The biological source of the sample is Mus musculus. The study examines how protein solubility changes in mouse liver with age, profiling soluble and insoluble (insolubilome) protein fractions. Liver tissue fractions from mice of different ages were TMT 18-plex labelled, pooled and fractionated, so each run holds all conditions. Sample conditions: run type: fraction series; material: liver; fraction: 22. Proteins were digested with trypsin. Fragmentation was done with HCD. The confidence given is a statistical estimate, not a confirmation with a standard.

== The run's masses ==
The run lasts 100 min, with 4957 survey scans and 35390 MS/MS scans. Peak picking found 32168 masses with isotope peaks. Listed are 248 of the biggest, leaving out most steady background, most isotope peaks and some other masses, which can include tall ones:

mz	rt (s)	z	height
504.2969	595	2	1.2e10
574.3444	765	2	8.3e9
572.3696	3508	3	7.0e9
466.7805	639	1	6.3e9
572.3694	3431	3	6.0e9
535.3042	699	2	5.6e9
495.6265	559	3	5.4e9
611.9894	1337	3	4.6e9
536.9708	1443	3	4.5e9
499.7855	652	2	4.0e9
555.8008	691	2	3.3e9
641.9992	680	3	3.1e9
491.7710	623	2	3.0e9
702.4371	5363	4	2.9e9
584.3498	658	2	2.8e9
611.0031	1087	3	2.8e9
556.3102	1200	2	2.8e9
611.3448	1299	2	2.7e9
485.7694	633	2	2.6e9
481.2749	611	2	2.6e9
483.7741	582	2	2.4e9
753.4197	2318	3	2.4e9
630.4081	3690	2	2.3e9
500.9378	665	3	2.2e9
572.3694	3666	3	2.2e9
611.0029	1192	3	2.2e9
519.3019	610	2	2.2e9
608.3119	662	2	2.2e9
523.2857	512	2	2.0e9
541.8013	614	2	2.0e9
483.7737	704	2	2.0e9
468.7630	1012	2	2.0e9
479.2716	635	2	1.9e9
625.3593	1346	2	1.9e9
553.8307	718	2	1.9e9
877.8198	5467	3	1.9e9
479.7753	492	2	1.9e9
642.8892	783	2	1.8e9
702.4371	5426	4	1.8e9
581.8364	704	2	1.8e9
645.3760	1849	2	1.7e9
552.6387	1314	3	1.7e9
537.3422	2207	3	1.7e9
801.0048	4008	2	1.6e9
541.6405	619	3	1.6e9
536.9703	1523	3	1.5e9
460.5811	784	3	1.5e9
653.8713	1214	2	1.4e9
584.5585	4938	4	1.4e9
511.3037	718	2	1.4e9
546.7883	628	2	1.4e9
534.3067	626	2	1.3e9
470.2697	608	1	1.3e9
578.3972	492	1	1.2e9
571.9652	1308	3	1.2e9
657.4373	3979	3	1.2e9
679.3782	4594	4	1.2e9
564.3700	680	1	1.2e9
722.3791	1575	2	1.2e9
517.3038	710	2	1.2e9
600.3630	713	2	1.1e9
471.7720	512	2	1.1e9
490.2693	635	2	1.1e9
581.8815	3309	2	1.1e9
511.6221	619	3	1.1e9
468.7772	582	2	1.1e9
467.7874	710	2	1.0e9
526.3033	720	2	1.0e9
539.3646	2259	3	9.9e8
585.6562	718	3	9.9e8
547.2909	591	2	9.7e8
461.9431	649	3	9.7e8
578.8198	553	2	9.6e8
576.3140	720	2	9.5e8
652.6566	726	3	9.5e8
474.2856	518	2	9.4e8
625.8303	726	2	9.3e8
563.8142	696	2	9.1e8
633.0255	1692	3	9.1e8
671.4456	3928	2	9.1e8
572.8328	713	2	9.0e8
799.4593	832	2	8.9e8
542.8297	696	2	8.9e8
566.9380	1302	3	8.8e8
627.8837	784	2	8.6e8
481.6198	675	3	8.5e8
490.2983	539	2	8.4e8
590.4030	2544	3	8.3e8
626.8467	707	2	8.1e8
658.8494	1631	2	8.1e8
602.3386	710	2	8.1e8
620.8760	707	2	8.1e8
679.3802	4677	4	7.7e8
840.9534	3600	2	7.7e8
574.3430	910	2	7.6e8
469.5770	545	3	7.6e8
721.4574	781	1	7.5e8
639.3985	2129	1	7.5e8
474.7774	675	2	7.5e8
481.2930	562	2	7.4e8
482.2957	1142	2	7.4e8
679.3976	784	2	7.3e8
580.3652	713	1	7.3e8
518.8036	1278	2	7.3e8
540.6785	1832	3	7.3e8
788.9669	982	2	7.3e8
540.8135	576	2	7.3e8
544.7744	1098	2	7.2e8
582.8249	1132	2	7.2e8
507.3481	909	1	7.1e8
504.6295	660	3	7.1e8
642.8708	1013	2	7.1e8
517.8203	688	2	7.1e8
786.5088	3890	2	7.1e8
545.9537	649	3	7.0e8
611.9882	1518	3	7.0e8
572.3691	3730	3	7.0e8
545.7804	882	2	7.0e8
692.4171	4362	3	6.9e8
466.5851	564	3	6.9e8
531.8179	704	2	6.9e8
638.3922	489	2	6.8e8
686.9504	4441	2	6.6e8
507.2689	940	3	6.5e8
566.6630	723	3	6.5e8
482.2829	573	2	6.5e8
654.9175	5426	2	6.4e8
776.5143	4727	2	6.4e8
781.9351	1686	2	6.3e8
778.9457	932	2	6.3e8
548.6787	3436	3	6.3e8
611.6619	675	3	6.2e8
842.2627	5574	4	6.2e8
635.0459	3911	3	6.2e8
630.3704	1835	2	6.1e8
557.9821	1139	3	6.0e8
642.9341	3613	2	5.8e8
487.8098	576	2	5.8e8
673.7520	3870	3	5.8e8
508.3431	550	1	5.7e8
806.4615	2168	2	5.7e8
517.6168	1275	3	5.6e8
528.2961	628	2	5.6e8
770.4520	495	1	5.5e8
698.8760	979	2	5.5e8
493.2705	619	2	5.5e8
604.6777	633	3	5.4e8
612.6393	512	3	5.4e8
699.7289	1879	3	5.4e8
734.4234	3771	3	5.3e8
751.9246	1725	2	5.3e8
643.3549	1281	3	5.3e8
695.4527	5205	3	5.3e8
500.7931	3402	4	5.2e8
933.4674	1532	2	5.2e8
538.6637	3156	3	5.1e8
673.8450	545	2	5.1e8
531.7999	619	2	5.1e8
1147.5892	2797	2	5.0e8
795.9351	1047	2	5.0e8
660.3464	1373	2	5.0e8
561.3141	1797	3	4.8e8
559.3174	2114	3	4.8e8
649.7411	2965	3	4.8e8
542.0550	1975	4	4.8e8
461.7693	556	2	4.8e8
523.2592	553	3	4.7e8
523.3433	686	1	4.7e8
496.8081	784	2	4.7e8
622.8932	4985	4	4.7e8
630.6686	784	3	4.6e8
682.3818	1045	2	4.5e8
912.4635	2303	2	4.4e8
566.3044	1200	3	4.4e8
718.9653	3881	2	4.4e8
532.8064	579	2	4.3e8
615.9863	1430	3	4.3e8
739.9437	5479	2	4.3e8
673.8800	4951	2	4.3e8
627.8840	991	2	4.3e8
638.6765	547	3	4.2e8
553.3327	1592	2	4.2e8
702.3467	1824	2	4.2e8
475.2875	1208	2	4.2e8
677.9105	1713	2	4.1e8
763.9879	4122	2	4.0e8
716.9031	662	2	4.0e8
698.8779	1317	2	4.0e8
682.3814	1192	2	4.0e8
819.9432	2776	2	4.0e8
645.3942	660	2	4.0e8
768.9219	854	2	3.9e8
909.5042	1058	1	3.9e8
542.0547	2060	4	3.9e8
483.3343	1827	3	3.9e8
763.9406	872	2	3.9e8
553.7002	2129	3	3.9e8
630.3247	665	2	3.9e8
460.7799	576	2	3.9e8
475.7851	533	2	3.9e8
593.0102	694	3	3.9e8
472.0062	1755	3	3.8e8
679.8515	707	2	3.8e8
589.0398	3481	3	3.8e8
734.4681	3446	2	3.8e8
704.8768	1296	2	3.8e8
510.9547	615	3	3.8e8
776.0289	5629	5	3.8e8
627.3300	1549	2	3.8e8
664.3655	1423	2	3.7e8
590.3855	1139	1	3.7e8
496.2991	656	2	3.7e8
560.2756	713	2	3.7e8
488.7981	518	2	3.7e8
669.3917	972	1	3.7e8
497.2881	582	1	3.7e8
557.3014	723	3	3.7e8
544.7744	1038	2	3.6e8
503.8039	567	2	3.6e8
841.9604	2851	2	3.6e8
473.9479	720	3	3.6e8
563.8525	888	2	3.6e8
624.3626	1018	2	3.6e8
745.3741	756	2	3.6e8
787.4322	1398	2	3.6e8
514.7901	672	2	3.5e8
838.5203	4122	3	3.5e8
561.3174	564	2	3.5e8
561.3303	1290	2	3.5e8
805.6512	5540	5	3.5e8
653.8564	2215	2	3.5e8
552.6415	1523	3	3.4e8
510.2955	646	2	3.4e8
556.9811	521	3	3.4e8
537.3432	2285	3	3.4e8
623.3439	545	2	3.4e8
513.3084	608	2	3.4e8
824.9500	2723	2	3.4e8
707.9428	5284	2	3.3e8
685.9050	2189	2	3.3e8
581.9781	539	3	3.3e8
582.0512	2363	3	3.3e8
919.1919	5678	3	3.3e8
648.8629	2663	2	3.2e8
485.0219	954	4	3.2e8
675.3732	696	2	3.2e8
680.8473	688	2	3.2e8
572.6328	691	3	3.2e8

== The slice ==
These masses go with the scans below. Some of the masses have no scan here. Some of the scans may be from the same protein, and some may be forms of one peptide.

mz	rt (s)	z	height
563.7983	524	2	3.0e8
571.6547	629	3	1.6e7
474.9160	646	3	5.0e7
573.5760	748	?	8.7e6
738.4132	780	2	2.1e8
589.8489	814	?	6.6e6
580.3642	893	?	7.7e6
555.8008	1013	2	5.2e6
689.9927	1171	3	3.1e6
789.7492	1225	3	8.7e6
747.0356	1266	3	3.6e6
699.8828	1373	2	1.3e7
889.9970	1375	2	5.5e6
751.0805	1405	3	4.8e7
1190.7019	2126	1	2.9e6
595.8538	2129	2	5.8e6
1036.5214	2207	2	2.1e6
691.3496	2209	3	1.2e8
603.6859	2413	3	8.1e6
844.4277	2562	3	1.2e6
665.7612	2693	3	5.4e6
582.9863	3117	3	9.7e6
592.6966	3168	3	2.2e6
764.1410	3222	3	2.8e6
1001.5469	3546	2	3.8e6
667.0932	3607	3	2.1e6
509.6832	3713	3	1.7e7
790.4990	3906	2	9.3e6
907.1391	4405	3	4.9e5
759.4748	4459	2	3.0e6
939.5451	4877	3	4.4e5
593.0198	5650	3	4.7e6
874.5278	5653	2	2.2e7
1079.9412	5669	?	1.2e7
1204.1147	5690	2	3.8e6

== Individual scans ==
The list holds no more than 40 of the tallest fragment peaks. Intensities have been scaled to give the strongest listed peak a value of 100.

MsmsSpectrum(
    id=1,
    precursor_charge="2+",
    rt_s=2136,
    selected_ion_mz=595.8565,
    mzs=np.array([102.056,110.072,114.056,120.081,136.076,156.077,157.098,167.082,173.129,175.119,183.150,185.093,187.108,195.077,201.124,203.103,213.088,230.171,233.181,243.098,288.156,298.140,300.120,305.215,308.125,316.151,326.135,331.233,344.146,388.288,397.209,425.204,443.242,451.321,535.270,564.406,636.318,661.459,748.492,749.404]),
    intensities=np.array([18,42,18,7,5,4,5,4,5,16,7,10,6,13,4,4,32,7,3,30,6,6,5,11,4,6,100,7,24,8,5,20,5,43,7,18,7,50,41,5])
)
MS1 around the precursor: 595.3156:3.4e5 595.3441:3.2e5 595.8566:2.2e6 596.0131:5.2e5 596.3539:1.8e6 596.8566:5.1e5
Fragment matches: 451.321 y_1 | 564.406 y_2 | 661.459 y_3 | 748.492 y_4 | 114.056 b_1 | 243.098 b_2 | 344.146 b_3 | 326.135 b_3-H2O | 425.204 b_4-H2O | 316.151 a_3 | 157.098 internal SP-CO | 167.082 internal SP-H2O | 173.129 internal TV-CO | 185.093 internal SP | 187.108 internal VS | 201.124 internal TV | 288.156 internal TVS | 102.056 imm. E | 305.215 cleaved tag
Match: [Acetyl]-AETVSPLK[TMTpro]
Conf.: 0.99

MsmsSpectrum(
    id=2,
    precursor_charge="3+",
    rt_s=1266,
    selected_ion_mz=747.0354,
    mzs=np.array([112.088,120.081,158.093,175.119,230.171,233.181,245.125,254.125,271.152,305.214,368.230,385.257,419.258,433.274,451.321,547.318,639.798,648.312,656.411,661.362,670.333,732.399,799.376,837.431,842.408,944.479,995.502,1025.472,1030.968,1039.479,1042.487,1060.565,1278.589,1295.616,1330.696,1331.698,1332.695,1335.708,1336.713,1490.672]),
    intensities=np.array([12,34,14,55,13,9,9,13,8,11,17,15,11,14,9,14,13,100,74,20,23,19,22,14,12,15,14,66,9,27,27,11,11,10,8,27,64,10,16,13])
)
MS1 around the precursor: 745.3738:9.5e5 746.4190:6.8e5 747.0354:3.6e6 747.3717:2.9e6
Fragment matches: 175.119 y_1 | 670.333 y_5 | 799.376 y_6 | 1025.472 y_8 | 1295.616 y_10 | 648.312 y_10(2+) | 419.258 b_1 | 547.318 b_2 | 661.362 b_3 | 732.399 b_4 | 944.479 b_6 | 842.408 b_12(2+) | 158.093 y_1-NH3 | 245.125 y_2-NH3 | 1278.589 y_10-NH3 | 639.798 y_10-NH3(2+) | 1490.672 y_12-NH3 | 271.152 internal NR | 112.088 imm. R-NH3 | 120.081 imm. F | 305.214 cleaved tag
Match: [TMTpro]-NQNAPDNRPEENFFSR
Conf.: 0.99

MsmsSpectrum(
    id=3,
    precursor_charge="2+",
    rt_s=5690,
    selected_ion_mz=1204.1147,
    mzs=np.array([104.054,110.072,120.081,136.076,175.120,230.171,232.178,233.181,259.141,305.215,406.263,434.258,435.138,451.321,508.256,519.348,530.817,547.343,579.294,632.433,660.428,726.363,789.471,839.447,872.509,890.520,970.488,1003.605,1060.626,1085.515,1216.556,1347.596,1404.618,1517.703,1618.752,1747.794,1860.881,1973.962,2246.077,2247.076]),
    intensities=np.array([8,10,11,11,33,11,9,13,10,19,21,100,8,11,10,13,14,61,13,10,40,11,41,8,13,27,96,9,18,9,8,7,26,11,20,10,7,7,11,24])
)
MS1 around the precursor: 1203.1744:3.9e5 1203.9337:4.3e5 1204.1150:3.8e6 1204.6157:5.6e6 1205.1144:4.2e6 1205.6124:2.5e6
Fragment matches: 175.120 y_1 | 508.256 y_4 | 579.294 y_5 | 726.363 y_6 | 839.447 y_7 | 970.488 y_8 | 1085.515 y_9 | 1216.556 y_10 | 1347.596 y_11 | 1404.618 y_12 | 1517.703 y_13 | 1618.752 y_14 | 1747.794 y_15 | 1860.881 y_16 | 1973.962 y_17 | 434.258 b_1 | 547.343 b_2 | 660.428 b_3 | 789.471 b_4 | 890.520 b_5 | 1003.605 b_6 | 1060.626 b_7 | 259.141 y_2-NH3 | 872.509 b_5-H2O | 406.263 a_1 | 519.348 a_2 | 632.433 a_3 | 435.138 internal GMMD | 104.054 imm. M | 120.081 imm. F | 305.215 cleaved tag
Match: [TMTpro]-ELLETLGMMDMLFATMTR
Conf.: 0.99

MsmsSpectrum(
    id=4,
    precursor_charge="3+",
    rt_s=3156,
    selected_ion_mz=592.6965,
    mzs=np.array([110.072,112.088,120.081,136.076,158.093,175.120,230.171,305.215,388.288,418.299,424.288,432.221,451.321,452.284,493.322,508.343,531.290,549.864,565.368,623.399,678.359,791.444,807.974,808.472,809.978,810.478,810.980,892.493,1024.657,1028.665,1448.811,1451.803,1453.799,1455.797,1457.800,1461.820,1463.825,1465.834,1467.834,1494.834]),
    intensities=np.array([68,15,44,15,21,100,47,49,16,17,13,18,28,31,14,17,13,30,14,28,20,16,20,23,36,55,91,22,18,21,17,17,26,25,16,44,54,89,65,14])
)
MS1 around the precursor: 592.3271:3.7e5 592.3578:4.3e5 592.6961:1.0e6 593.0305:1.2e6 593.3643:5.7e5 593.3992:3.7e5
Fragment matches: 175.120 y_1 | 432.221 y_4 | 531.290 y_5 | 678.359 y_6 | 791.444 y_7 | 892.493 y_8 | 452.284 b_1 | 493.322 b_3(2+) | 549.864 b_4(2+) | 623.399 b_5(2+) | 158.093 y_1-NH3 | 424.288 a_1 | 112.088 imm. R-NH3 | 120.081 imm. F | 305.215 cleaved tag
Match: [TMTpro]-FK[TMTpro]TLFVAGER
Conf.: 0.99

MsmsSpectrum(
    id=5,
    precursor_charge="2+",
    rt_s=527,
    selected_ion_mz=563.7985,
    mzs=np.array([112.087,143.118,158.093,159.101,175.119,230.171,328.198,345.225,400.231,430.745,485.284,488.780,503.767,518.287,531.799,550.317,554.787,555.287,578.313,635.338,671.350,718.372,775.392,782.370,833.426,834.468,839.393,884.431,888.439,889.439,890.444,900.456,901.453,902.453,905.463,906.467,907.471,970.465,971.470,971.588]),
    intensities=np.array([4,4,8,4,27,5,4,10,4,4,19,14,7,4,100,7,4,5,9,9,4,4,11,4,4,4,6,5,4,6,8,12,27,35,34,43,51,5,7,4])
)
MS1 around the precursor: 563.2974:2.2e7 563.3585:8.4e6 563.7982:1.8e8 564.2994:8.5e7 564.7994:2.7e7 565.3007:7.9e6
Fragment matches: 175.119 y_1 | 345.225 y_3 | 578.313 b_3 | 635.338 b_4 | 782.370 b_5 | 839.393 b_6 | 158.093 y_1-NH3 | 328.198 y_3-NH3 | 485.284 y_5-CH4SO | 671.350 y_7-CH4SO | 718.372 b_5-CH4SO | 775.392 b_6-CH4SO | 550.317 a_3 | 531.799 precursor-CH4SO(2+) | 555.287 precursor-NH3(2+) | 112.087 imm. R-NH3
Match: [TMTpro]-SGEGM[Oxidation]GIR
Conf.: 0.99

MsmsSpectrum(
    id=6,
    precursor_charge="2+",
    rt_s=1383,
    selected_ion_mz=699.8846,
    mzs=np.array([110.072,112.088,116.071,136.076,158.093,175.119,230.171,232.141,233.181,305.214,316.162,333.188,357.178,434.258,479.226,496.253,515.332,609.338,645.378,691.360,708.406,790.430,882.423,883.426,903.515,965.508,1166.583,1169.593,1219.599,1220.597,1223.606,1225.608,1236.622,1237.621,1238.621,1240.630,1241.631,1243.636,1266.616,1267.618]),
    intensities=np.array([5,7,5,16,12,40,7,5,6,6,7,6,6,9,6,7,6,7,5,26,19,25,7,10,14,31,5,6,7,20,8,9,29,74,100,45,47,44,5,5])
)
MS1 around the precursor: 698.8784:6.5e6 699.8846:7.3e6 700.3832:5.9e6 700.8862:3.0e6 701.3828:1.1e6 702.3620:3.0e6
Fragment matches: 175.119 y_1 | 232.141 y_2 | 333.188 y_3 | 496.253 y_4 | 609.338 y_5 | 708.406 y_6 | 965.508 y_9 | 434.258 b_1 | 691.360 b_4 | 790.430 b_5 | 903.515 b_6 | 158.093 y_1-NH3 | 316.162 y_3-NH3 | 479.226 y_4-NH3 | 357.178 internal GAEV | 112.088 imm. R-NH3 | 136.076 imm. Y | 305.214 cleaved tag
Match: [TMTpro]-EGAEVLYTGR
Conf.: 0.99

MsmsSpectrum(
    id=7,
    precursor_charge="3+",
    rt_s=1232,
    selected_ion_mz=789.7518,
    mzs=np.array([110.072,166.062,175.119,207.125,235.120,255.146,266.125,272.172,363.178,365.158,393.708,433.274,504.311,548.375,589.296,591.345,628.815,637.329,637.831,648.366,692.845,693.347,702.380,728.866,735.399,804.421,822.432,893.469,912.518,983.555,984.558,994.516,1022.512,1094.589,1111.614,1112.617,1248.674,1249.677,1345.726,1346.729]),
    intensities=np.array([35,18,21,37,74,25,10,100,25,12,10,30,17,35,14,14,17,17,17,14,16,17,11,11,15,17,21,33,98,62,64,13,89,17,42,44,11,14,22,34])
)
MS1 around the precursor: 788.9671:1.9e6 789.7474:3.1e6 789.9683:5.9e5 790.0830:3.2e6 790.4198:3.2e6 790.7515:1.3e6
Fragment matches: 175.119 y_1 | 272.172 y_2 | 589.296 y_5 | 702.380 y_6 | 912.518 y_8 | 983.555 y_9 | 1111.614 y_10 | 1248.674 y_11 | 1345.726 y_12 | 433.274 b_1 | 504.311 b_2 | 591.345 b_3 | 648.366 b_4 | 735.399 b_5 | 822.432 b_6 | 893.469 b_7 | 1022.512 b_8 | 628.815 b_10(2+) | 692.845 b_11(2+) | 255.146 y_2-NH3 | 1094.589 y_10-NH3 | 804.421 b_6-H2O | 994.516 a_8 | 207.125 internal PH-CO | 235.120 internal PH | 266.125 internal HQ | 363.178 internal PHQ | 110.072 imm. H | 693.347 b_11(2+)+i | 984.558 y_9+i | 1112.617 y_10+i | 1249.677 y_11+i | 1346.729 y_12+i
Match: [TMTpro]-QASGSSAEPHQAPLLSTEPR
Conf.: 0.99

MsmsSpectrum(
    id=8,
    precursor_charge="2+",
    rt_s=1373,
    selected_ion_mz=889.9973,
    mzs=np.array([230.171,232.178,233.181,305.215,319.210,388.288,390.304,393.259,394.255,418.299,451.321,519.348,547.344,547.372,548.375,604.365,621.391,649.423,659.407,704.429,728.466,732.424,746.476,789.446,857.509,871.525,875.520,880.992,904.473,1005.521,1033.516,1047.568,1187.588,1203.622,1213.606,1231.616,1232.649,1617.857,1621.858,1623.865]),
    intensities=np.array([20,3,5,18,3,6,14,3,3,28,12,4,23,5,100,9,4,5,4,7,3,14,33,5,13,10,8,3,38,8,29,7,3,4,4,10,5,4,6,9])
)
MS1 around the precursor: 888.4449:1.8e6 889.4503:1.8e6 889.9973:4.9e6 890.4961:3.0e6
Fragment matches: 451.321 y_1 | 548.375 y_2 | 649.423 y_3 | 746.476 y_4 | 875.520 y_5 | 1047.568 y_7 | 1232.649 y_9 | 418.299 b_1 | 547.344 b_2 | 604.365 b_3 | 732.424 b_4 | 789.446 b_5 | 904.473 b_6 | 1033.516 b_7 | 1231.616 b_9 | 728.466 y_4-H2O | 857.509 y_5-H2O | 1213.606 b_9-H2O | 390.304 a_1 | 519.348 a_2 | 704.429 a_4 | 1005.521 a_7 | 1203.622 a_9 | 880.992 precursor-H2O(2+) | 305.215 cleaved tag
Match: [TMTpro]-LEGQGDEPTPK[TMTpro]
Conf.: 0.99

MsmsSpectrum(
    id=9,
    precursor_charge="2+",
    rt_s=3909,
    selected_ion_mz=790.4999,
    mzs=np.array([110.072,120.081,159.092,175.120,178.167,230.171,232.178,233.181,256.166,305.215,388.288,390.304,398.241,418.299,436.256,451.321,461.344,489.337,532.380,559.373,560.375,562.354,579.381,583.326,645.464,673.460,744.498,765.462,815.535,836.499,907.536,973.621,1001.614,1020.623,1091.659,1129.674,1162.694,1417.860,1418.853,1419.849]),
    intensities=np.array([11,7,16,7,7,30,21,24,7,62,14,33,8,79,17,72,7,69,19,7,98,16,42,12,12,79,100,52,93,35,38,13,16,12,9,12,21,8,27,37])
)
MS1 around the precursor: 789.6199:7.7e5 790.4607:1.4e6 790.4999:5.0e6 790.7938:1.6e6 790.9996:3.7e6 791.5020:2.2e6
Fragment matches: 451.321 y_1 | 579.381 y_2 | 765.462 y_3 | 836.499 y_4 | 907.536 y_5 | 1020.623 y_6 | 1091.659 y_7 | 1162.694 y_8 | 418.299 b_1 | 489.337 b_2 | 560.375 b_3 | 673.460 b_4 | 744.498 b_5 | 815.535 b_6 | 1001.614 b_7 | 1129.674 b_8 | 562.354 y_2-NH3 | 390.304 a_1 | 461.344 a_2 | 532.380 a_3 | 645.464 a_4 | 973.621 a_7 | 256.166 internal AAL | 159.092 imm. W | 305.215 cleaved tag
Match: [TMTpro]-LAALAAWQK[TMTpro]
Conf.: 0.99

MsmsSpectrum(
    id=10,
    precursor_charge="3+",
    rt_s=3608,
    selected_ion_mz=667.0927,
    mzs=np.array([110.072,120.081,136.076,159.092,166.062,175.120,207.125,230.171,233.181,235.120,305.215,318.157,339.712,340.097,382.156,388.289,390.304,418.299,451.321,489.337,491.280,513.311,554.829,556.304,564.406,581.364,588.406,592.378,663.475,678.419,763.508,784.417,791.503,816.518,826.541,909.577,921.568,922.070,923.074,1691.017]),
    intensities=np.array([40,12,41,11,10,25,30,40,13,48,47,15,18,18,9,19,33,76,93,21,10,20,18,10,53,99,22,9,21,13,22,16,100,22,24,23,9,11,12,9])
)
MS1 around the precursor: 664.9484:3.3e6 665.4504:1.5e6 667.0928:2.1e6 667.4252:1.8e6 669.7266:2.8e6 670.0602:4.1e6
Fragment matches: 451.321 y_1 | 592.378 y_4(2+) | 418.299 b_1 | 489.337 b_2 | 588.406 b_3 | 816.518 b_5 | 390.304 a_1 | 159.092 imm. W | 305.215 cleaved tag
Match: [TMTpro]-LAVLDWNK[TMTpro]K[TMTpro]
Conf.: 0.99
Probably mixed in: [TMTpro]-IYPLPHM[Oxidation]YVIK[TMTpro] (3+, m/z 666.73): 564.406 y_2 | 581.364 b_2 | 663.475 y_3 | 678.419 b_3 | 791.503 b_4 | 826.541 y_4

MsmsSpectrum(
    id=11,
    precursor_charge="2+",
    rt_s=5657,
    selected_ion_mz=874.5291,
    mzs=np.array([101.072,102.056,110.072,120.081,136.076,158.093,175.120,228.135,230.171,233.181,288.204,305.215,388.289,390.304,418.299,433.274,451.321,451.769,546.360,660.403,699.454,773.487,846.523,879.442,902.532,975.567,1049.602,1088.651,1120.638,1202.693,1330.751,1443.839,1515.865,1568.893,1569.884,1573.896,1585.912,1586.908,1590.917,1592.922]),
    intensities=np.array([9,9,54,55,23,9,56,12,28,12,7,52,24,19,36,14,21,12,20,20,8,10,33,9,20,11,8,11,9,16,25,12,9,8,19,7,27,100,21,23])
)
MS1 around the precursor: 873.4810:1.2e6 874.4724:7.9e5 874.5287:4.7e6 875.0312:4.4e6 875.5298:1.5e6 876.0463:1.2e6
Fragment matches: 175.120 y_1 | 288.204 y_2 | 699.454 y_6 | 846.523 y_7 | 975.567 y_8 | 1088.651 y_9 | 1202.693 y_10 | 1330.751 y_11 | 418.299 b_1 | 546.360 b_2 | 660.403 b_3 | 773.487 b_4 | 902.532 b_5 | 1049.602 b_6 | 1120.638 b_7 | 158.093 y_1-NH3 | 390.304 a_1 | 228.135 internal NL | 101.072 imm. Q | 102.056 imm. E | 120.081 imm. F | 305.215 cleaved tag
Match: [TMTpro]-LQNLEFALNLLR
Conf.: 0.99

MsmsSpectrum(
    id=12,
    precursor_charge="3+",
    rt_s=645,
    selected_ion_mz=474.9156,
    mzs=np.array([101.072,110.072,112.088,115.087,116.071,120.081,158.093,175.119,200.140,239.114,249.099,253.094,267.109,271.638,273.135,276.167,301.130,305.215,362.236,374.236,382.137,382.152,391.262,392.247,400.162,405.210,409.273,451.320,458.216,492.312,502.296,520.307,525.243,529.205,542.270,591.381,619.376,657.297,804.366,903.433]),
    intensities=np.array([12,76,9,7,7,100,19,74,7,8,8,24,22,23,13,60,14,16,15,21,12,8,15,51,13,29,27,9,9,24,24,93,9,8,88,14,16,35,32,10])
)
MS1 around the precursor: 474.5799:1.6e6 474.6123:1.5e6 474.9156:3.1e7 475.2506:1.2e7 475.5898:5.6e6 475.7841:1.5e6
Fragment matches: 175.119 y_1 | 276.167 y_2 | 405.210 y_3 | 542.270 y_4 | 271.638 y_4(2+) | 657.297 y_5 | 804.366 y_6 | 903.433 y_7 | 392.247 b_1 | 520.307 b_2 | 619.376 b_3 | 158.093 y_1-NH3 | 525.243 y_4-NH3 | 502.296 b_2-H2O | 492.312 a_2 | 591.381 a_3 | 239.114 internal HE-CO | 249.099 internal HE-H2O | 253.094 internal DH | 267.109 internal HE | 382.137 internal DHE | 400.162 internal FDH | 529.205 internal FDHE | 101.072 imm. Q | 110.072 imm. H | 112.088 imm. R-NH3 | 120.081 imm. F | 305.215 cleaved tag
Match: [TMTpro]-SQVFDHETR
Conf.: 0.99

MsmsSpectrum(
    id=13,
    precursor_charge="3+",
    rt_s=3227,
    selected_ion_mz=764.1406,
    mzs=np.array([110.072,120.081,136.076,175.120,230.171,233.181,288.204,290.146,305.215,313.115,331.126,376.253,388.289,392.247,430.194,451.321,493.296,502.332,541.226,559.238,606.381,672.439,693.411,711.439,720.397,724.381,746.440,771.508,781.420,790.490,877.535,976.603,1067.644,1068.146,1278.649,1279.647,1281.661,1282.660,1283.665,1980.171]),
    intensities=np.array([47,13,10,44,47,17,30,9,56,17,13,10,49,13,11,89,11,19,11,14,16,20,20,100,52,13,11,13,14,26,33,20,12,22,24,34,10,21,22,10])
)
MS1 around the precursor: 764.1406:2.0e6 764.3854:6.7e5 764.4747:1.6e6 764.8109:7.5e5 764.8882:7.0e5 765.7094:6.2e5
Fragment matches: 451.321 y_1 | 711.439 y_3 | 392.247 b_1 | 493.296 b_2 | 606.381 b_3 | 693.411 b_4 | 877.535 b_6 | 976.603 b_7 | 790.490 b_10(2+) | 746.440 b_5-H2O | 136.076 imm. Y | 305.215 cleaved tag
Match: [TMTpro]-STLSALVNGK[TMTpro]PYK[TMTpro]
Conf.: 0.99

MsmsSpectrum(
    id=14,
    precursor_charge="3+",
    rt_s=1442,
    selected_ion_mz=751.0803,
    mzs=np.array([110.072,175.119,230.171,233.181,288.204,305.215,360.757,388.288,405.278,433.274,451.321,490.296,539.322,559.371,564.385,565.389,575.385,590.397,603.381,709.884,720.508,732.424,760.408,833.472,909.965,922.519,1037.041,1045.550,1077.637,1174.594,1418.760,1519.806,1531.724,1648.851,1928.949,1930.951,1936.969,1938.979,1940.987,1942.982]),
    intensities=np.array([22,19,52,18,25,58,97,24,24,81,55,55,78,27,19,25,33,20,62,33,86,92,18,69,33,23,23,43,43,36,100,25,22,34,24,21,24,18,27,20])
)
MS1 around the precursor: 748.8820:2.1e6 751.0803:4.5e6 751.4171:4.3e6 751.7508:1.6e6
Fragment matches: 451.321 y_1 | 720.508 y_3 | 360.757 y_3(2+) | 1077.637 y_6 | 539.322 y_6(2+) | 1418.760 y_9 | 709.884 y_9(2+) | 1519.806 y_10 | 760.408 y_10(2+) | 1648.851 y_11 | 433.274 b_1 | 490.296 b_2 | 603.381 b_3 | 732.424 b_4 | 833.472 b_5 | 1174.594 b_8 | 1531.724 b_11 | 590.397 y_2-NH3 | 405.278 a_1 | 575.385 a_3 | 305.215 cleaved tag
Match: [TMTpro]-QGIETPEDQNDLRK[TMTpro]
Conf.: 0.99

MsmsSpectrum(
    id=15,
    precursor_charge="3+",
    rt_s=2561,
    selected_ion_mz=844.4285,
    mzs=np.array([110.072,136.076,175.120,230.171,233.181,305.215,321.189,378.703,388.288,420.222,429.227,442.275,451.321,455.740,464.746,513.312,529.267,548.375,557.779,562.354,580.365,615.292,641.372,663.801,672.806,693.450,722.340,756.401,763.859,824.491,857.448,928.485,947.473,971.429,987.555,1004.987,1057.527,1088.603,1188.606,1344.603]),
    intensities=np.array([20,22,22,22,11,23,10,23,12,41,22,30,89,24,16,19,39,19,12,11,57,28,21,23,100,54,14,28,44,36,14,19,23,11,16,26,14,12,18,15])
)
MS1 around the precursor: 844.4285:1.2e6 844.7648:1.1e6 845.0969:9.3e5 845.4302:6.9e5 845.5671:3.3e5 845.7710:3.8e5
Fragment matches: 451.321 y_1 | 580.365 y_2 | 693.450 y_3 | 824.491 y_4 | 987.555 y_5 | 1088.603 y_6 | 442.275 b_1 | 513.312 b_2 | 641.372 b_3 | 321.189 b_3(2+) | 756.401 b_4 | 378.703 b_4(2+) | 857.448 b_5 | 429.227 b_5(2+) | 928.485 b_6 | 464.746 b_6(2+) | 1057.527 b_7 | 529.267 b_7(2+) | 557.779 b_8(2+) | 615.292 b_9(2+) | 1344.603 b_10 | 672.806 b_10(2+) | 722.340 b_11(2+) | 562.354 y_2-H2O | 420.222 b_5-H2O(2+) | 455.740 b_6-H2O(2+) | 663.801 b_10-H2O(2+) | 763.859 b_12-H2O(2+) | 110.072 imm. H | 136.076 imm. Y | 305.215 cleaved tag
Match: [TMTpro]-HAQDTAEGDDVTYMLEK[TMTpro]
Conf.: 0.99

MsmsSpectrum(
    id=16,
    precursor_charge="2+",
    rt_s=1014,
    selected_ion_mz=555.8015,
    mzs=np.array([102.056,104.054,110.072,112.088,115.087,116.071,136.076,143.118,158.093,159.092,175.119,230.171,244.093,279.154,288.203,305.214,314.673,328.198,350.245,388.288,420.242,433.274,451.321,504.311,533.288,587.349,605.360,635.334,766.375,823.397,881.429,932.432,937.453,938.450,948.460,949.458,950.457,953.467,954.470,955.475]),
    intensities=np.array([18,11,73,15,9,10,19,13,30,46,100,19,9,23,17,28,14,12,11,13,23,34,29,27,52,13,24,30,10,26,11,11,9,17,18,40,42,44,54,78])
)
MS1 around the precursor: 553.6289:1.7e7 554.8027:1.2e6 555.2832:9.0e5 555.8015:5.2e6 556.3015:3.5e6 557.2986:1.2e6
Relative to scan 5, the neutral mass is about 15.99 Da lighter. Recurring here: that scan's b_4 and y_1. Moved by the same mass: that scan's b_5 to 766.375, b_6 to 823.397.
Fragment matches: 175.119 y_1 | 288.203 y_2 | 533.288 y_5 | 635.334 b_4 | 766.375 b_5 | 823.397 b_6 | 158.093 y_1-NH3 | 328.198 y_3-NH3 | 244.093 internal GEG | 102.056 imm. E | 104.054 imm. M | 112.088 imm. R-NH3 | 305.214 cleaved tag
Match: [TMTpro]-SGEGMGIR
Conf.: 0.99

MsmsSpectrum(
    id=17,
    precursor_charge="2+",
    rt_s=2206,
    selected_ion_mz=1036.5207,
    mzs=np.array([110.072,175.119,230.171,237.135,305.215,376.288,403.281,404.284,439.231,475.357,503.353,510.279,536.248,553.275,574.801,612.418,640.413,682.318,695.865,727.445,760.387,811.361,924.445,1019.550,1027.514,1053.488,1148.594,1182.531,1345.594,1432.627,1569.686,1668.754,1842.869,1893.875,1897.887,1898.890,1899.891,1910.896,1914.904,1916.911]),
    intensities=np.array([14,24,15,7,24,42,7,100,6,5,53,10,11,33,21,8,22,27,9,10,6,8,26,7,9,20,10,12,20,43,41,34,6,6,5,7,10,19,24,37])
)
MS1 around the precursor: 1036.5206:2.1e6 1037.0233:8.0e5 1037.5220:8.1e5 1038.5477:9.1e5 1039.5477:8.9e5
Fragment matches: 175.119 y_1 | 439.231 y_3 | 553.275 y_4 | 682.318 y_5 | 811.361 y_6 | 924.445 y_7 | 1053.488 y_8 | 1182.531 y_9 | 1345.594 y_10 | 1432.627 y_11 | 1569.686 y_12 | 1668.754 y_13 | 404.284 b_1 | 503.353 b_2 | 640.413 b_3 | 727.445 b_4 | 1019.550 b_6 | 1148.594 b_7 | 574.801 b_7(2+) | 695.865 b_9(2+) | 760.387 b_10(2+) | 536.248 y_4-NH3 | 376.288 a_1 | 475.357 a_2 | 612.418 a_3 | 1027.514 precursor-H2O(2+) | 237.135 internal VH | 110.072 imm. H | 305.215 cleaved tag
Match: [TMTpro]-VVHSYEELEENYTR
Conf.: 0.99

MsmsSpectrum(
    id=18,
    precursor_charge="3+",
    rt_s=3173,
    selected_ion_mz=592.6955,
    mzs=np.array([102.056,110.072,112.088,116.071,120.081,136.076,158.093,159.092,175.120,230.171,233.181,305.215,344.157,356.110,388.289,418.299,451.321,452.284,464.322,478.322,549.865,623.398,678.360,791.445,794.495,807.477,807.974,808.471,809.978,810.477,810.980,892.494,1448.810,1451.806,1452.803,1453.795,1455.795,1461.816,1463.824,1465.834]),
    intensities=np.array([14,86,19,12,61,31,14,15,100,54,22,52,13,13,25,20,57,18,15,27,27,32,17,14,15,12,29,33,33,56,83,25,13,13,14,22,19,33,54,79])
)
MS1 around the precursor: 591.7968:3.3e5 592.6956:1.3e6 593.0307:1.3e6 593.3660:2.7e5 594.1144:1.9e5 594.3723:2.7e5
Same precursor as scan 4 and at about the same time. Shared peaks include that scan's b_1, b_4(2+), b_5(2+), y_1, y_6, y_7 and y_8.
Fragment matches: 175.120 y_1 | 678.360 y_6 | 791.445 y_7 | 892.494 y_8 | 452.284 b_1 | 549.865 b_4(2+) | 623.398 b_5(2+) | 158.093 y_1-NH3 | 344.157 y_3-NH3 | 102.056 imm. E | 112.088 imm. R-NH3 | 120.081 imm. F | 305.215 cleaved tag
Match: [TMTpro]-FK[TMTpro]TLFVAGER
Conf.: 0.99

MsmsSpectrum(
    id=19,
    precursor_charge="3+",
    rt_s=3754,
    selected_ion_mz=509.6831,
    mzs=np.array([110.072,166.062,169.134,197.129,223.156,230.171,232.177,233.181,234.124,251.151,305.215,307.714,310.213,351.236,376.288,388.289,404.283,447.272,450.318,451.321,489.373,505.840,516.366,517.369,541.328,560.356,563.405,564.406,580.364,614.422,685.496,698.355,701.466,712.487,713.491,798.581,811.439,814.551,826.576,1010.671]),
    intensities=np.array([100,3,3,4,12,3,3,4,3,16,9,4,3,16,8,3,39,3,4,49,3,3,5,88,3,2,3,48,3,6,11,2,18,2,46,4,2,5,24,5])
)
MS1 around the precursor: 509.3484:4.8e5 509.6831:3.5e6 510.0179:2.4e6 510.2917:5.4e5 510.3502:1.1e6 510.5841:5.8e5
Fragment matches: 451.321 y_1 | 564.406 y_2 | 701.466 y_3 | 351.236 y_3(2+) | 814.551 y_4 | 1010.671 y_6 | 505.840 y_6(2+) | 404.283 b_1 | 517.369 b_2 | 614.422 b_3 | 713.491 b_4 | 826.576 b_5 | 376.288 a_1 | 489.373 a_2 | 685.496 a_4 | 798.581 a_5 | 169.134 internal PV-CO | 197.129 internal PV | 223.156 internal LH-CO | 251.151 internal LH | 310.213 internal LPV | 447.272 internal PVLH | 560.356 internal PVLHL | 110.072 imm. H | 305.215 cleaved tag
Match: [TMTpro]-VLPVLHLK[TMTpro]
Conf.: 0.99

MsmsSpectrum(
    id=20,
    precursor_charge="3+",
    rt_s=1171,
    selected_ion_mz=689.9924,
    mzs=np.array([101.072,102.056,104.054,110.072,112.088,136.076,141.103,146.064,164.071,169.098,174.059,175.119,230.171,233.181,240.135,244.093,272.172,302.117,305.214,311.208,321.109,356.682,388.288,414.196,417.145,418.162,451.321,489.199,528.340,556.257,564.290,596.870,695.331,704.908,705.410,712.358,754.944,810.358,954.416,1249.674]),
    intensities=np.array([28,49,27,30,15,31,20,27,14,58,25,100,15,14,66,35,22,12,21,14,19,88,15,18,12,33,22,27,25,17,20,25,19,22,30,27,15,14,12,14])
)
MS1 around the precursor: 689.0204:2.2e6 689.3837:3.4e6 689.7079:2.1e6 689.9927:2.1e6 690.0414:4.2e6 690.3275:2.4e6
Fragment matches: 175.119 y_1 | 712.358 y_5 | 356.682 y_5(2+) | 414.196 y_6(2+) | 174.059 b_1 | 302.117 b_2 | 417.145 b_3 | 564.290 y_4-NH3 | 695.331 y_5-NH3 | 810.358 y_6-NH3 | 146.064 a_1 | 101.072 imm. Q | 104.054 imm. M | 112.088 imm. R-NH3 | 136.076 imm. Y | 305.214 cleaved tag
Match: [Acetyl]-MQDYNK[TMTpro]DDMSYRR
Conf.: 0.99

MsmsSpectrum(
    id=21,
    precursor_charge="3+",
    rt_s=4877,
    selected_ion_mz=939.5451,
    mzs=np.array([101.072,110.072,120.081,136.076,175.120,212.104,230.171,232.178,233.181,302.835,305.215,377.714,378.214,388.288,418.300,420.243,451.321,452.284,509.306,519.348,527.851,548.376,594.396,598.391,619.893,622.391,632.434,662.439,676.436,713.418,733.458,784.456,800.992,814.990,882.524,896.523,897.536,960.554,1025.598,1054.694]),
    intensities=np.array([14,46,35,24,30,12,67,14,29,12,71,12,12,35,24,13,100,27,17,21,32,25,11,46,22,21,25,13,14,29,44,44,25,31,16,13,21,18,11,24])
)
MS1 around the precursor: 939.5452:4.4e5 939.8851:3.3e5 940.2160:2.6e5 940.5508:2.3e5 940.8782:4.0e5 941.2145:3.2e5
Fragment matches: 451.321 y_1 | 598.391 y_2 | 713.418 y_3 | 784.456 y_4 | 897.536 y_5 | 1025.598 y_6 | 452.284 b_1 | 509.306 b_2 | 622.391 b_3 | 1054.694 b_4 | 527.851 b_4(2+) | 619.893 b_6(2+) | 676.436 b_7(2+) | 733.458 b_8(2+) | 814.990 b_9(2+) | 896.523 b_10(2+) | 960.554 b_11(2+) | 594.396 a_3 | 101.072 imm. Q | 120.081 imm. F | 136.076 imm. Y | 305.215 cleaved tag
Match: [TMTpro]-FGIK[TMTpro]PSINYYQLADFK[TMTpro]
Conf.: 0.99

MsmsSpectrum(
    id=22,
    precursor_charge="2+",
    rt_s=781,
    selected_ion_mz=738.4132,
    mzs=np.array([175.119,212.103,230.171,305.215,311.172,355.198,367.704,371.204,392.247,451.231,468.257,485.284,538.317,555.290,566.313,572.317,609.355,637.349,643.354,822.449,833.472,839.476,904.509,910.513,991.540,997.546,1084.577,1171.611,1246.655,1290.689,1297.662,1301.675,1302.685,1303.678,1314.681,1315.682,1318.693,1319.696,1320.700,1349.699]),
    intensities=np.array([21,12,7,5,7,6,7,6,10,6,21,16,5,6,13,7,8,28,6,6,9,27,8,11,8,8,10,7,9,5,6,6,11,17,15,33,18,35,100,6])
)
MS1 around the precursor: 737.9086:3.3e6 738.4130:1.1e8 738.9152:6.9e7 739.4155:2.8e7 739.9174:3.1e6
Fragment matches: 175.119 y_1 | 485.284 y_4 | 572.317 y_5 | 643.354 y_6 | 839.476 y_8 | 910.513 y_9 | 997.546 y_10 | 1084.577 y_11 | 392.247 b_1 | 566.313 b_3 | 637.349 b_4 | 833.472 b_6 | 904.509 b_7 | 991.540 b_8 | 371.204 y_3-NH3 | 468.257 y_4-NH3 | 555.290 y_5-NH3 | 822.449 y_8-NH3 | 538.317 a_3 | 609.355 a_4 | 212.103 internal PN | 311.172 internal PNV | 355.198 internal SAPV | 305.215 cleaved tag
Match: [TMTpro]-SSSAPVASPNVR
Conf.: 0.99

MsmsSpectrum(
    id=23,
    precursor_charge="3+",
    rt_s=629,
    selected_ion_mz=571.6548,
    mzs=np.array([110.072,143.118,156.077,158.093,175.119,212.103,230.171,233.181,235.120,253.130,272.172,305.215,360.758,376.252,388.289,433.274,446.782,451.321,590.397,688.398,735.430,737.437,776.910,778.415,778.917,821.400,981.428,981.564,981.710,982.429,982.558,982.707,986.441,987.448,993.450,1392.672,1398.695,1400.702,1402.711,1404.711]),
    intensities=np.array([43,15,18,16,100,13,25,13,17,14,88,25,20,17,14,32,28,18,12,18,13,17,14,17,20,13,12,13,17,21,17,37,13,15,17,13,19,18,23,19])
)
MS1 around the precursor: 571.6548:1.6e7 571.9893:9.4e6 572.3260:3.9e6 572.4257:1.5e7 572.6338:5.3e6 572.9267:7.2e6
Fragment matches: 175.119 y_1 | 360.758 y_3(2+) | 446.782 y_5(2+) | 376.252 b_1 | 821.400 b_5 | 993.450 b_7 | 158.093 y_1-NH3 | 590.397 y_2-NH3 | 305.215 cleaved tag
Match: [TMTpro]-ASNEDGDIK[TMTpro]R
Conf.: 0.90

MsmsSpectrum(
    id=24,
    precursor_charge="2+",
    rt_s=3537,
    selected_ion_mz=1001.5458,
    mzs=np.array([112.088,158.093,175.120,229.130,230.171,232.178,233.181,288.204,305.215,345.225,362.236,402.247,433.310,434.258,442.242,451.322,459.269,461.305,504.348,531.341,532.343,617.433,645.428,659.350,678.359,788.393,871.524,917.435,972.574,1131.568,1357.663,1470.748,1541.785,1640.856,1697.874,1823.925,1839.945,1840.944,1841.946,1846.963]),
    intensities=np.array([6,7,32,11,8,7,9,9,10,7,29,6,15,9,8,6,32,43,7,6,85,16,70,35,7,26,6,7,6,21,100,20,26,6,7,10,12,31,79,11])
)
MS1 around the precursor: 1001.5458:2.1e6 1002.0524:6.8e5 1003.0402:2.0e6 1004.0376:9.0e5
Fragment matches: 175.120 y_1 | 345.225 y_3 | 459.269 y_4 | 659.350 y_6 | 788.393 y_7 | 917.435 y_8 | 1131.568 y_10 | 1357.663 y_12 | 1470.748 y_13 | 1541.785 y_14 | 1640.856 y_15 | 362.236 b_1 | 461.305 b_2 | 532.343 b_3 | 645.428 b_4 | 871.524 b_6 | 972.574 b_7 | 158.093 y_1-NH3 | 442.242 y_4-NH3 | 433.310 a_2 | 504.348 a_3 | 617.433 a_4 | 112.088 imm. R-NH3 | 305.215 cleaved tag
Match: [TMTpro]-GVALPETIEEAENLGR
Conf.: 0.98

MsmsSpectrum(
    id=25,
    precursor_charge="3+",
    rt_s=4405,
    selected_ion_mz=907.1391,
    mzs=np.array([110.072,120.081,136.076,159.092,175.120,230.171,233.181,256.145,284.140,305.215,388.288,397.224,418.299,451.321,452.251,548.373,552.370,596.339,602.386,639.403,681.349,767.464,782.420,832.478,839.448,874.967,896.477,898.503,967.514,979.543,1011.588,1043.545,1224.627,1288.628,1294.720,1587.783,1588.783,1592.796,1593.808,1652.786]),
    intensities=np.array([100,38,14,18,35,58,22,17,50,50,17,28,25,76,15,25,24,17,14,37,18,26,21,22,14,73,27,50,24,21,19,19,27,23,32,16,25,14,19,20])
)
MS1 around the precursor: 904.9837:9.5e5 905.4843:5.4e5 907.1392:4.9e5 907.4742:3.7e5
Fragment matches: 451.321 y_1 | 552.370 y_2 | 639.403 y_3 | 767.464 y_4 | 898.503 y_5 | 1011.588 y_6 | 1294.720 y_8 | 452.251 b_1 | 896.477 b_5 | 1043.545 b_6 | 1288.628 b_8 | 602.386 b_3-CH4SO | 832.478 b_5-CH4SO | 979.543 b_6-CH4SO | 1224.627 b_8-CH4SO | 256.145 internal PW-CO | 284.140 internal PW | 397.224 internal PWI | 110.072 imm. H | 120.081 imm. F | 159.092 imm. W | 305.215 cleaved tag
Match: [TMTpro]-M[Oxidation]TITEFMNHPWIMQSTK[TMTpro]
Conf.: 0.99

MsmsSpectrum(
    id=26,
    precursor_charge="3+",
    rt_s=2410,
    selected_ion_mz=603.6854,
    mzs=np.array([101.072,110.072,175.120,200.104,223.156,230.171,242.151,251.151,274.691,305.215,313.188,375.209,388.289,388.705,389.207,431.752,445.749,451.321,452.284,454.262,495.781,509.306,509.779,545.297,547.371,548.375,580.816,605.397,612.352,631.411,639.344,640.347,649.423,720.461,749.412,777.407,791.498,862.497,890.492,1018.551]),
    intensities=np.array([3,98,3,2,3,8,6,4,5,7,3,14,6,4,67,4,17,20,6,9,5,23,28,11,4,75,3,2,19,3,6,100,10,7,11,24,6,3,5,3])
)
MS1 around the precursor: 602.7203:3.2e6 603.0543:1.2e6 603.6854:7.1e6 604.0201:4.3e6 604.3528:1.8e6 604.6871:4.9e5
Fragment matches: 451.321 y_1 | 548.375 y_2 | 274.691 y_2(2+) | 649.423 y_3 | 720.461 y_4 | 791.498 y_5 | 452.284 b_1 | 509.306 b_2 | 640.347 b_3 | 777.407 b_4 | 389.207 b_4(2+) | 890.492 b_5 | 445.749 b_5(2+) | 1018.551 b_6 | 509.779 b_6(2+) | 545.297 b_7(2+) | 580.816 b_8(2+) | 631.411 y_3-H2O | 612.352 a_3 | 749.412 a_4 | 862.497 a_5 | 200.104 internal QA | 223.156 internal HL-CO | 242.151 internal LQ | 251.151 internal HL | 313.188 internal LQA | 101.072 imm. Q | 110.072 imm. H | 305.215 cleaved tag
Match: [TMTpro]-FGMHLQAATPK[TMTpro]
Conf.: 0.99

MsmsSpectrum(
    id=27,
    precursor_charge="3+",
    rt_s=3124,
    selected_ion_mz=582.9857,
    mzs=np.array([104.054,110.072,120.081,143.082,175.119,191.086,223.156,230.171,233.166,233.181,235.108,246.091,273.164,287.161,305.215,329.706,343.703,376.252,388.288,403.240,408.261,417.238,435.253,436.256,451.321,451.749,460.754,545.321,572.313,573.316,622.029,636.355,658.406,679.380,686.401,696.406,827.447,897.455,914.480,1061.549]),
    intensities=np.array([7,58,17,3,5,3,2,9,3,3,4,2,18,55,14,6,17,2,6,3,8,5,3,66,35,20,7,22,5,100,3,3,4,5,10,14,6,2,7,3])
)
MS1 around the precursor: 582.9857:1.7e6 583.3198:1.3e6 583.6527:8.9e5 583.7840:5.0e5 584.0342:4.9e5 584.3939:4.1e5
Fragment matches: 451.321 y_1 | 696.406 y_3 | 827.447 y_4 | 914.480 y_5 | 1061.549 y_6 | 436.256 b_1 | 573.316 b_2 | 287.161 b_2(2+) | 686.401 b_3 | 343.703 b_3(2+) | 417.238 b_4(2+) | 460.754 b_5(2+) | 679.380 y_3-NH3 | 897.455 y_5-NH3 | 451.749 b_5-H2O(2+) | 408.261 a_1 | 545.321 a_2 | 658.406 a_3 | 235.108 internal FS | 246.091 internal MN | 104.054 imm. M | 110.072 imm. H | 120.081 imm. F | 305.215 cleaved tag
Match: [TMTpro]-MHIFSMNMK[TMTpro]
Conf.: 0.99

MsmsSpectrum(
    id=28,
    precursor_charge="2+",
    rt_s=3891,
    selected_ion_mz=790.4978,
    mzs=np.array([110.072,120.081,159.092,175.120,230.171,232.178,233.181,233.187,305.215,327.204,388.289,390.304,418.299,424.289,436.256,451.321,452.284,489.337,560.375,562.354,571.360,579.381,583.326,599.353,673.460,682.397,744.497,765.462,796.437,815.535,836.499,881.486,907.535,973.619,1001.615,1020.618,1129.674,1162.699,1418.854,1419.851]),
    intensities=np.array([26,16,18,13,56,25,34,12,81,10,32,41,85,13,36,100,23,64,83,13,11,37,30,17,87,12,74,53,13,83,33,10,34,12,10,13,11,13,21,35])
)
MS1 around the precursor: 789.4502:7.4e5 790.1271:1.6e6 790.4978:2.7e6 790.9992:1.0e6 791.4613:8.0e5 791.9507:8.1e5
Same precursor as scan 9 and at about the same time. The peaks in common include that scan's b_8, y_1, y_2, y_3, y_4, y_5, y_6 and y_8.
Fragment matches: 451.321 y_1 | 579.381 y_2 | 765.462 y_3 | 836.499 y_4 | 907.535 y_5 | 1020.618 y_6 | 1162.699 y_8 | 418.299 b_1 | 489.337 b_2 | 560.375 b_3 | 673.460 b_4 | 744.497 b_5 | 815.535 b_6 | 1001.615 b_7 | 1129.674 b_8 | 562.354 y_2-NH3 | 390.304 a_1 | 973.619 a_7 | 327.204 internal AALA | 159.092 imm. W | 305.215 cleaved tag
Match: [TMTpro]-LAALAAWQK[TMTpro]
Conf.: 0.99

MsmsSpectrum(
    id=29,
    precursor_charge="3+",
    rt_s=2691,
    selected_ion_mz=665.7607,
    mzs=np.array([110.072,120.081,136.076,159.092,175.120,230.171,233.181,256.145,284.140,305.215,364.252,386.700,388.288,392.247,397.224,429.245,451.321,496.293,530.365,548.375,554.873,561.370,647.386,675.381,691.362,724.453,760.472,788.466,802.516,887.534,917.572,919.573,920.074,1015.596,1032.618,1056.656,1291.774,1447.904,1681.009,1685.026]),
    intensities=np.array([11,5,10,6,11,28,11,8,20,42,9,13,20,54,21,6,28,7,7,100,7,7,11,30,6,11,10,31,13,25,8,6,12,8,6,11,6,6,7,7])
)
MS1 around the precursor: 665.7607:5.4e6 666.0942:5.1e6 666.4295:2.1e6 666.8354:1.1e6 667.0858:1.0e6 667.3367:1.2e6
Fragment matches: 451.321 y_1 | 548.375 y_2 | 554.873 y_4(2+) | 802.516 y_8(2+) | 392.247 b_1 | 675.381 b_3 | 788.466 b_4 | 887.534 b_5 | 1015.596 b_6 | 1447.904 b_7 | 724.453 b_7(2+) | 530.365 y_2-H2O | 364.252 a_1 | 647.386 a_3 | 760.472 a_4 | 256.145 internal PW-CO | 284.140 internal PW | 397.224 internal PWL | 496.293 internal PWLV | 561.370 internal QK[TMTpro] | 1056.656 internal PWLVQK[TMTpro] | 159.092 imm. W | 305.215 cleaved tag
Match: [TMTpro]-SPWLVQK[TMTpro]PK[TMTpro]
Conf.: 0.99

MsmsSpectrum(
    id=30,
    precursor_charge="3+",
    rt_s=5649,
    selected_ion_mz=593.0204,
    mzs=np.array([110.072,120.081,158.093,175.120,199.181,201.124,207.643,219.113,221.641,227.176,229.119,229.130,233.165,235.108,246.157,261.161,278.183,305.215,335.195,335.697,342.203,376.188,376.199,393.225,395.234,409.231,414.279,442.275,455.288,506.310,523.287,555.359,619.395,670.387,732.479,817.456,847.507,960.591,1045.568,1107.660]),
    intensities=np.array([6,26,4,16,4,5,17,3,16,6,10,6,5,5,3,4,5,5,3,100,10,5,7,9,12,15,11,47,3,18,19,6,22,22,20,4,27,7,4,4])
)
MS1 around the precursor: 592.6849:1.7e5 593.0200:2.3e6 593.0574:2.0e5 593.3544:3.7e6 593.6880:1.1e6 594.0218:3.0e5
Fragment matches: 175.120 y_1 | 246.157 y_2 | 393.225 y_3 | 506.310 y_4 | 619.395 y_5 | 732.479 y_6 | 847.507 y_7 | 960.591 y_8 | 1107.660 y_9 | 442.275 b_1 | 221.641 b_1(2+) | 555.359 b_2 | 278.183 b_2(2+) | 670.387 b_3 | 335.697 b_3(2+) | 817.456 b_4 | 409.231 b_4(2+) | 1045.568 b_6 | 523.287 b_6(2+) | 158.093 y_1-NH3 | 229.130 y_2-NH3 | 376.199 y_3-NH3 | 414.279 a_1 | 199.181 internal IL-CO | 201.124 internal LD-CO | 219.113 internal FA | 227.176 internal IL | 229.119 internal LD | 233.165 internal FL-CO | 261.161 internal FL | 342.203 internal LDI | 376.188 internal LDF | 455.288 internal LDIL | 110.072 imm. H | 120.081 imm. F | 305.215 cleaved tag
Match: [TMTpro]-HLDFLDILLFAR
Conf.: 0.99

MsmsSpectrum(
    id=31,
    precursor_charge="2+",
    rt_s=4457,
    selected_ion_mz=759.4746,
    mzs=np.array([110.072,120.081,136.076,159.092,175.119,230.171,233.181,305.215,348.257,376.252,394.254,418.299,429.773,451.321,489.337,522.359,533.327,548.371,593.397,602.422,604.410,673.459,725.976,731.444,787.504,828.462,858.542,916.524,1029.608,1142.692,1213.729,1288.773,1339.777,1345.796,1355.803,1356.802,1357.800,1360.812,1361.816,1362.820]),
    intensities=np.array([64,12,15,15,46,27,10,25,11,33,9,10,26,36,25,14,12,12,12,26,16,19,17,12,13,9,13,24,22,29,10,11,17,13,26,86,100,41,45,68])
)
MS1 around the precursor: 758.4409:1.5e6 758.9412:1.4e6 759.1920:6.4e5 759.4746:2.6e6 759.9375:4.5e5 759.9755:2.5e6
Fragment matches: 175.119 y_1 | 731.444 y_7 | 916.524 y_9 | 1029.608 y_10 | 1142.692 y_11 | 376.252 b_1 | 489.337 b_2 | 602.422 b_3 | 673.459 b_4 | 787.504 b_5 | 858.542 b_6 | 828.462 y_8-NH3 | 348.257 a_1 | 305.215 cleaved tag
Match: [TMTpro]-ALLANALTSALR
Conf.: 0.99

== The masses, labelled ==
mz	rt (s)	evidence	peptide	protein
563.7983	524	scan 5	[TMTpro]-SGEGM[Oxidation]GIR	Pc
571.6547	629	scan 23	[TMTpro]-ASNEDGDIK[TMTpro]R	Uba2
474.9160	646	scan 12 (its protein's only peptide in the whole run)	[TMTpro]-SQVFDHETR	Rbm19 (rests on one peptide)
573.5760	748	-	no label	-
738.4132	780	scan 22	[TMTpro]-SSSAPVASPNVR	Pc
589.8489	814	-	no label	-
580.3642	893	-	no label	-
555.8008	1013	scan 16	[TMTpro]-SGEGMGIR	Pc
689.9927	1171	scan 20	[Acetyl]-MQDYNK[TMTpro]DDMSYRR	Lmo7
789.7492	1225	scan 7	[TMTpro]-QASGSSAEPHQAPLLSTEPR	Lmo7
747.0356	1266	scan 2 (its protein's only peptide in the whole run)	[TMTpro]-NQNAPDNRPEENFFSR	Upf2 (rests on one peptide)
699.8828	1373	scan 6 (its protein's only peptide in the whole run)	[TMTpro]-EGAEVLYTGR	Ggt5 (rests on one peptide)
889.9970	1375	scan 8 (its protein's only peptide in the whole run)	[TMTpro]-LEGQGDEPTPK[TMTpro]	Sugt1 (rests on one peptide)
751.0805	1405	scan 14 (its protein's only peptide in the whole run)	[TMTpro]-QGIETPEDQNDLRK[TMTpro]	Sf1 (rests on one peptide)
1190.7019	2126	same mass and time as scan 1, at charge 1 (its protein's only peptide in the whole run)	[Acetyl]-AETVSPLK[TMTpro]	Mfn1 (rests on one peptide)
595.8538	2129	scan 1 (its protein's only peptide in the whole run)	[Acetyl]-AETVSPLK[TMTpro]	Mfn1 (rests on one peptide)
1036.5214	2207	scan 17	[TMTpro]-VVHSYEELEENYTR	Pc
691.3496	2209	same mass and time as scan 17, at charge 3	[TMTpro]-VVHSYEELEENYTR	Pc
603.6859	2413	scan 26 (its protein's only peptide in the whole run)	[TMTpro]-FGMHLQAATPK[TMTpro]	Otc (rests on one peptide)
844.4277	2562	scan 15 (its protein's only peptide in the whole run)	[TMTpro]-HAQDTAEGDDVTYMLEK[TMTpro]	Cttnbp2nl (rests on one peptide)
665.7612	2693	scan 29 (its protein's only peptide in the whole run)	[TMTpro]-SPWLVQK[TMTpro]PK[TMTpro]	Fam120b (rests on one peptide)
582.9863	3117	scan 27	[TMTpro]-MHIFSMNMK[TMTpro]	Uba2
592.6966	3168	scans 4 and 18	[TMTpro]-FK[TMTpro]TLFVAGER	Acss3
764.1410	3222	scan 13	[TMTpro]-STLSALVNGK[TMTpro]PYK[TMTpro]	Acss3
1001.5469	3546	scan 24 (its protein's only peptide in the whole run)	[TMTpro]-GVALPETIEEAENLGR	Slc22a1 (rests on one peptide)
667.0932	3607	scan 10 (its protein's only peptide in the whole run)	[TMTpro]-LAVLDWNK[TMTpro]K[TMTpro]	Sat2 (rests on one peptide)
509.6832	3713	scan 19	[TMTpro]-VLPVLHLK[TMTpro]	Nol8
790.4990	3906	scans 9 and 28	[TMTpro]-LAALAAWQK[TMTpro]	Nol8
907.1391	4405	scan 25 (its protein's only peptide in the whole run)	[TMTpro]-M[Oxidation]TITEFMNHPWIMQSTK[TMTpro]	Mapkapk2 (rests on one peptide)
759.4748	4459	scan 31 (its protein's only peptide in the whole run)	[TMTpro]-ALLANALTSALR	Tmem33 (rests on one peptide)
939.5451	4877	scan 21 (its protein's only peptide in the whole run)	[TMTpro]-FGIK[TMTpro]PSINYYQLADFK[TMTpro]	Rnaset2b (rests on one peptide)
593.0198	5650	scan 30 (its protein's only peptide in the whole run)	[TMTpro]-HLDFLDILLFAR	Cyp4a14 (rests on one peptide)
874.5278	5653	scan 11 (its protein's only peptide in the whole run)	[TMTpro]-LQNLEFALNLLR	Ppl (rests on one peptide)
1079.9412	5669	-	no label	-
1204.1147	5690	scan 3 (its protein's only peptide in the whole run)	[TMTpro]-ELLETLGMMDMLFATMTR	Utp15 (rests on one peptide)

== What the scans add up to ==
- Scans 4, 13 and 18: 2 peptides of Acyl-CoA synthetase short-chain family member 3, mitochondrial (Acss3, Q14DH7). These scans cover residues 413-422 and 648-660 of its 682 residues.
- Scans 5, 16, 17 and 22: 3 peptides of Pyruvate carboxylase, mitochondrial (Pc, Q05920). These scans cover residues 19-30, 206-219 and 399-406 of its 1178 residues.
- Scans 7 and 20: 2 peptides of LIM domain only 7 (Lmo7, A0AAQ4VMW3). These scans cover residues 234-246 and 829-848 of its 1713 residues.
- Scans 9, 19 and 28: 2 peptides of Nucleolar protein 8 (Nol8, Q3UHX0). These scans cover residues 149-156 and 744-752 of its 1147 residues.
- Scans 23 and 27: 2 peptides of SUMO-activating enzyme subunit 2 (Uba2, Q9Z1F9). These scans cover residues 228-237 and 361-369 of its 638 residues.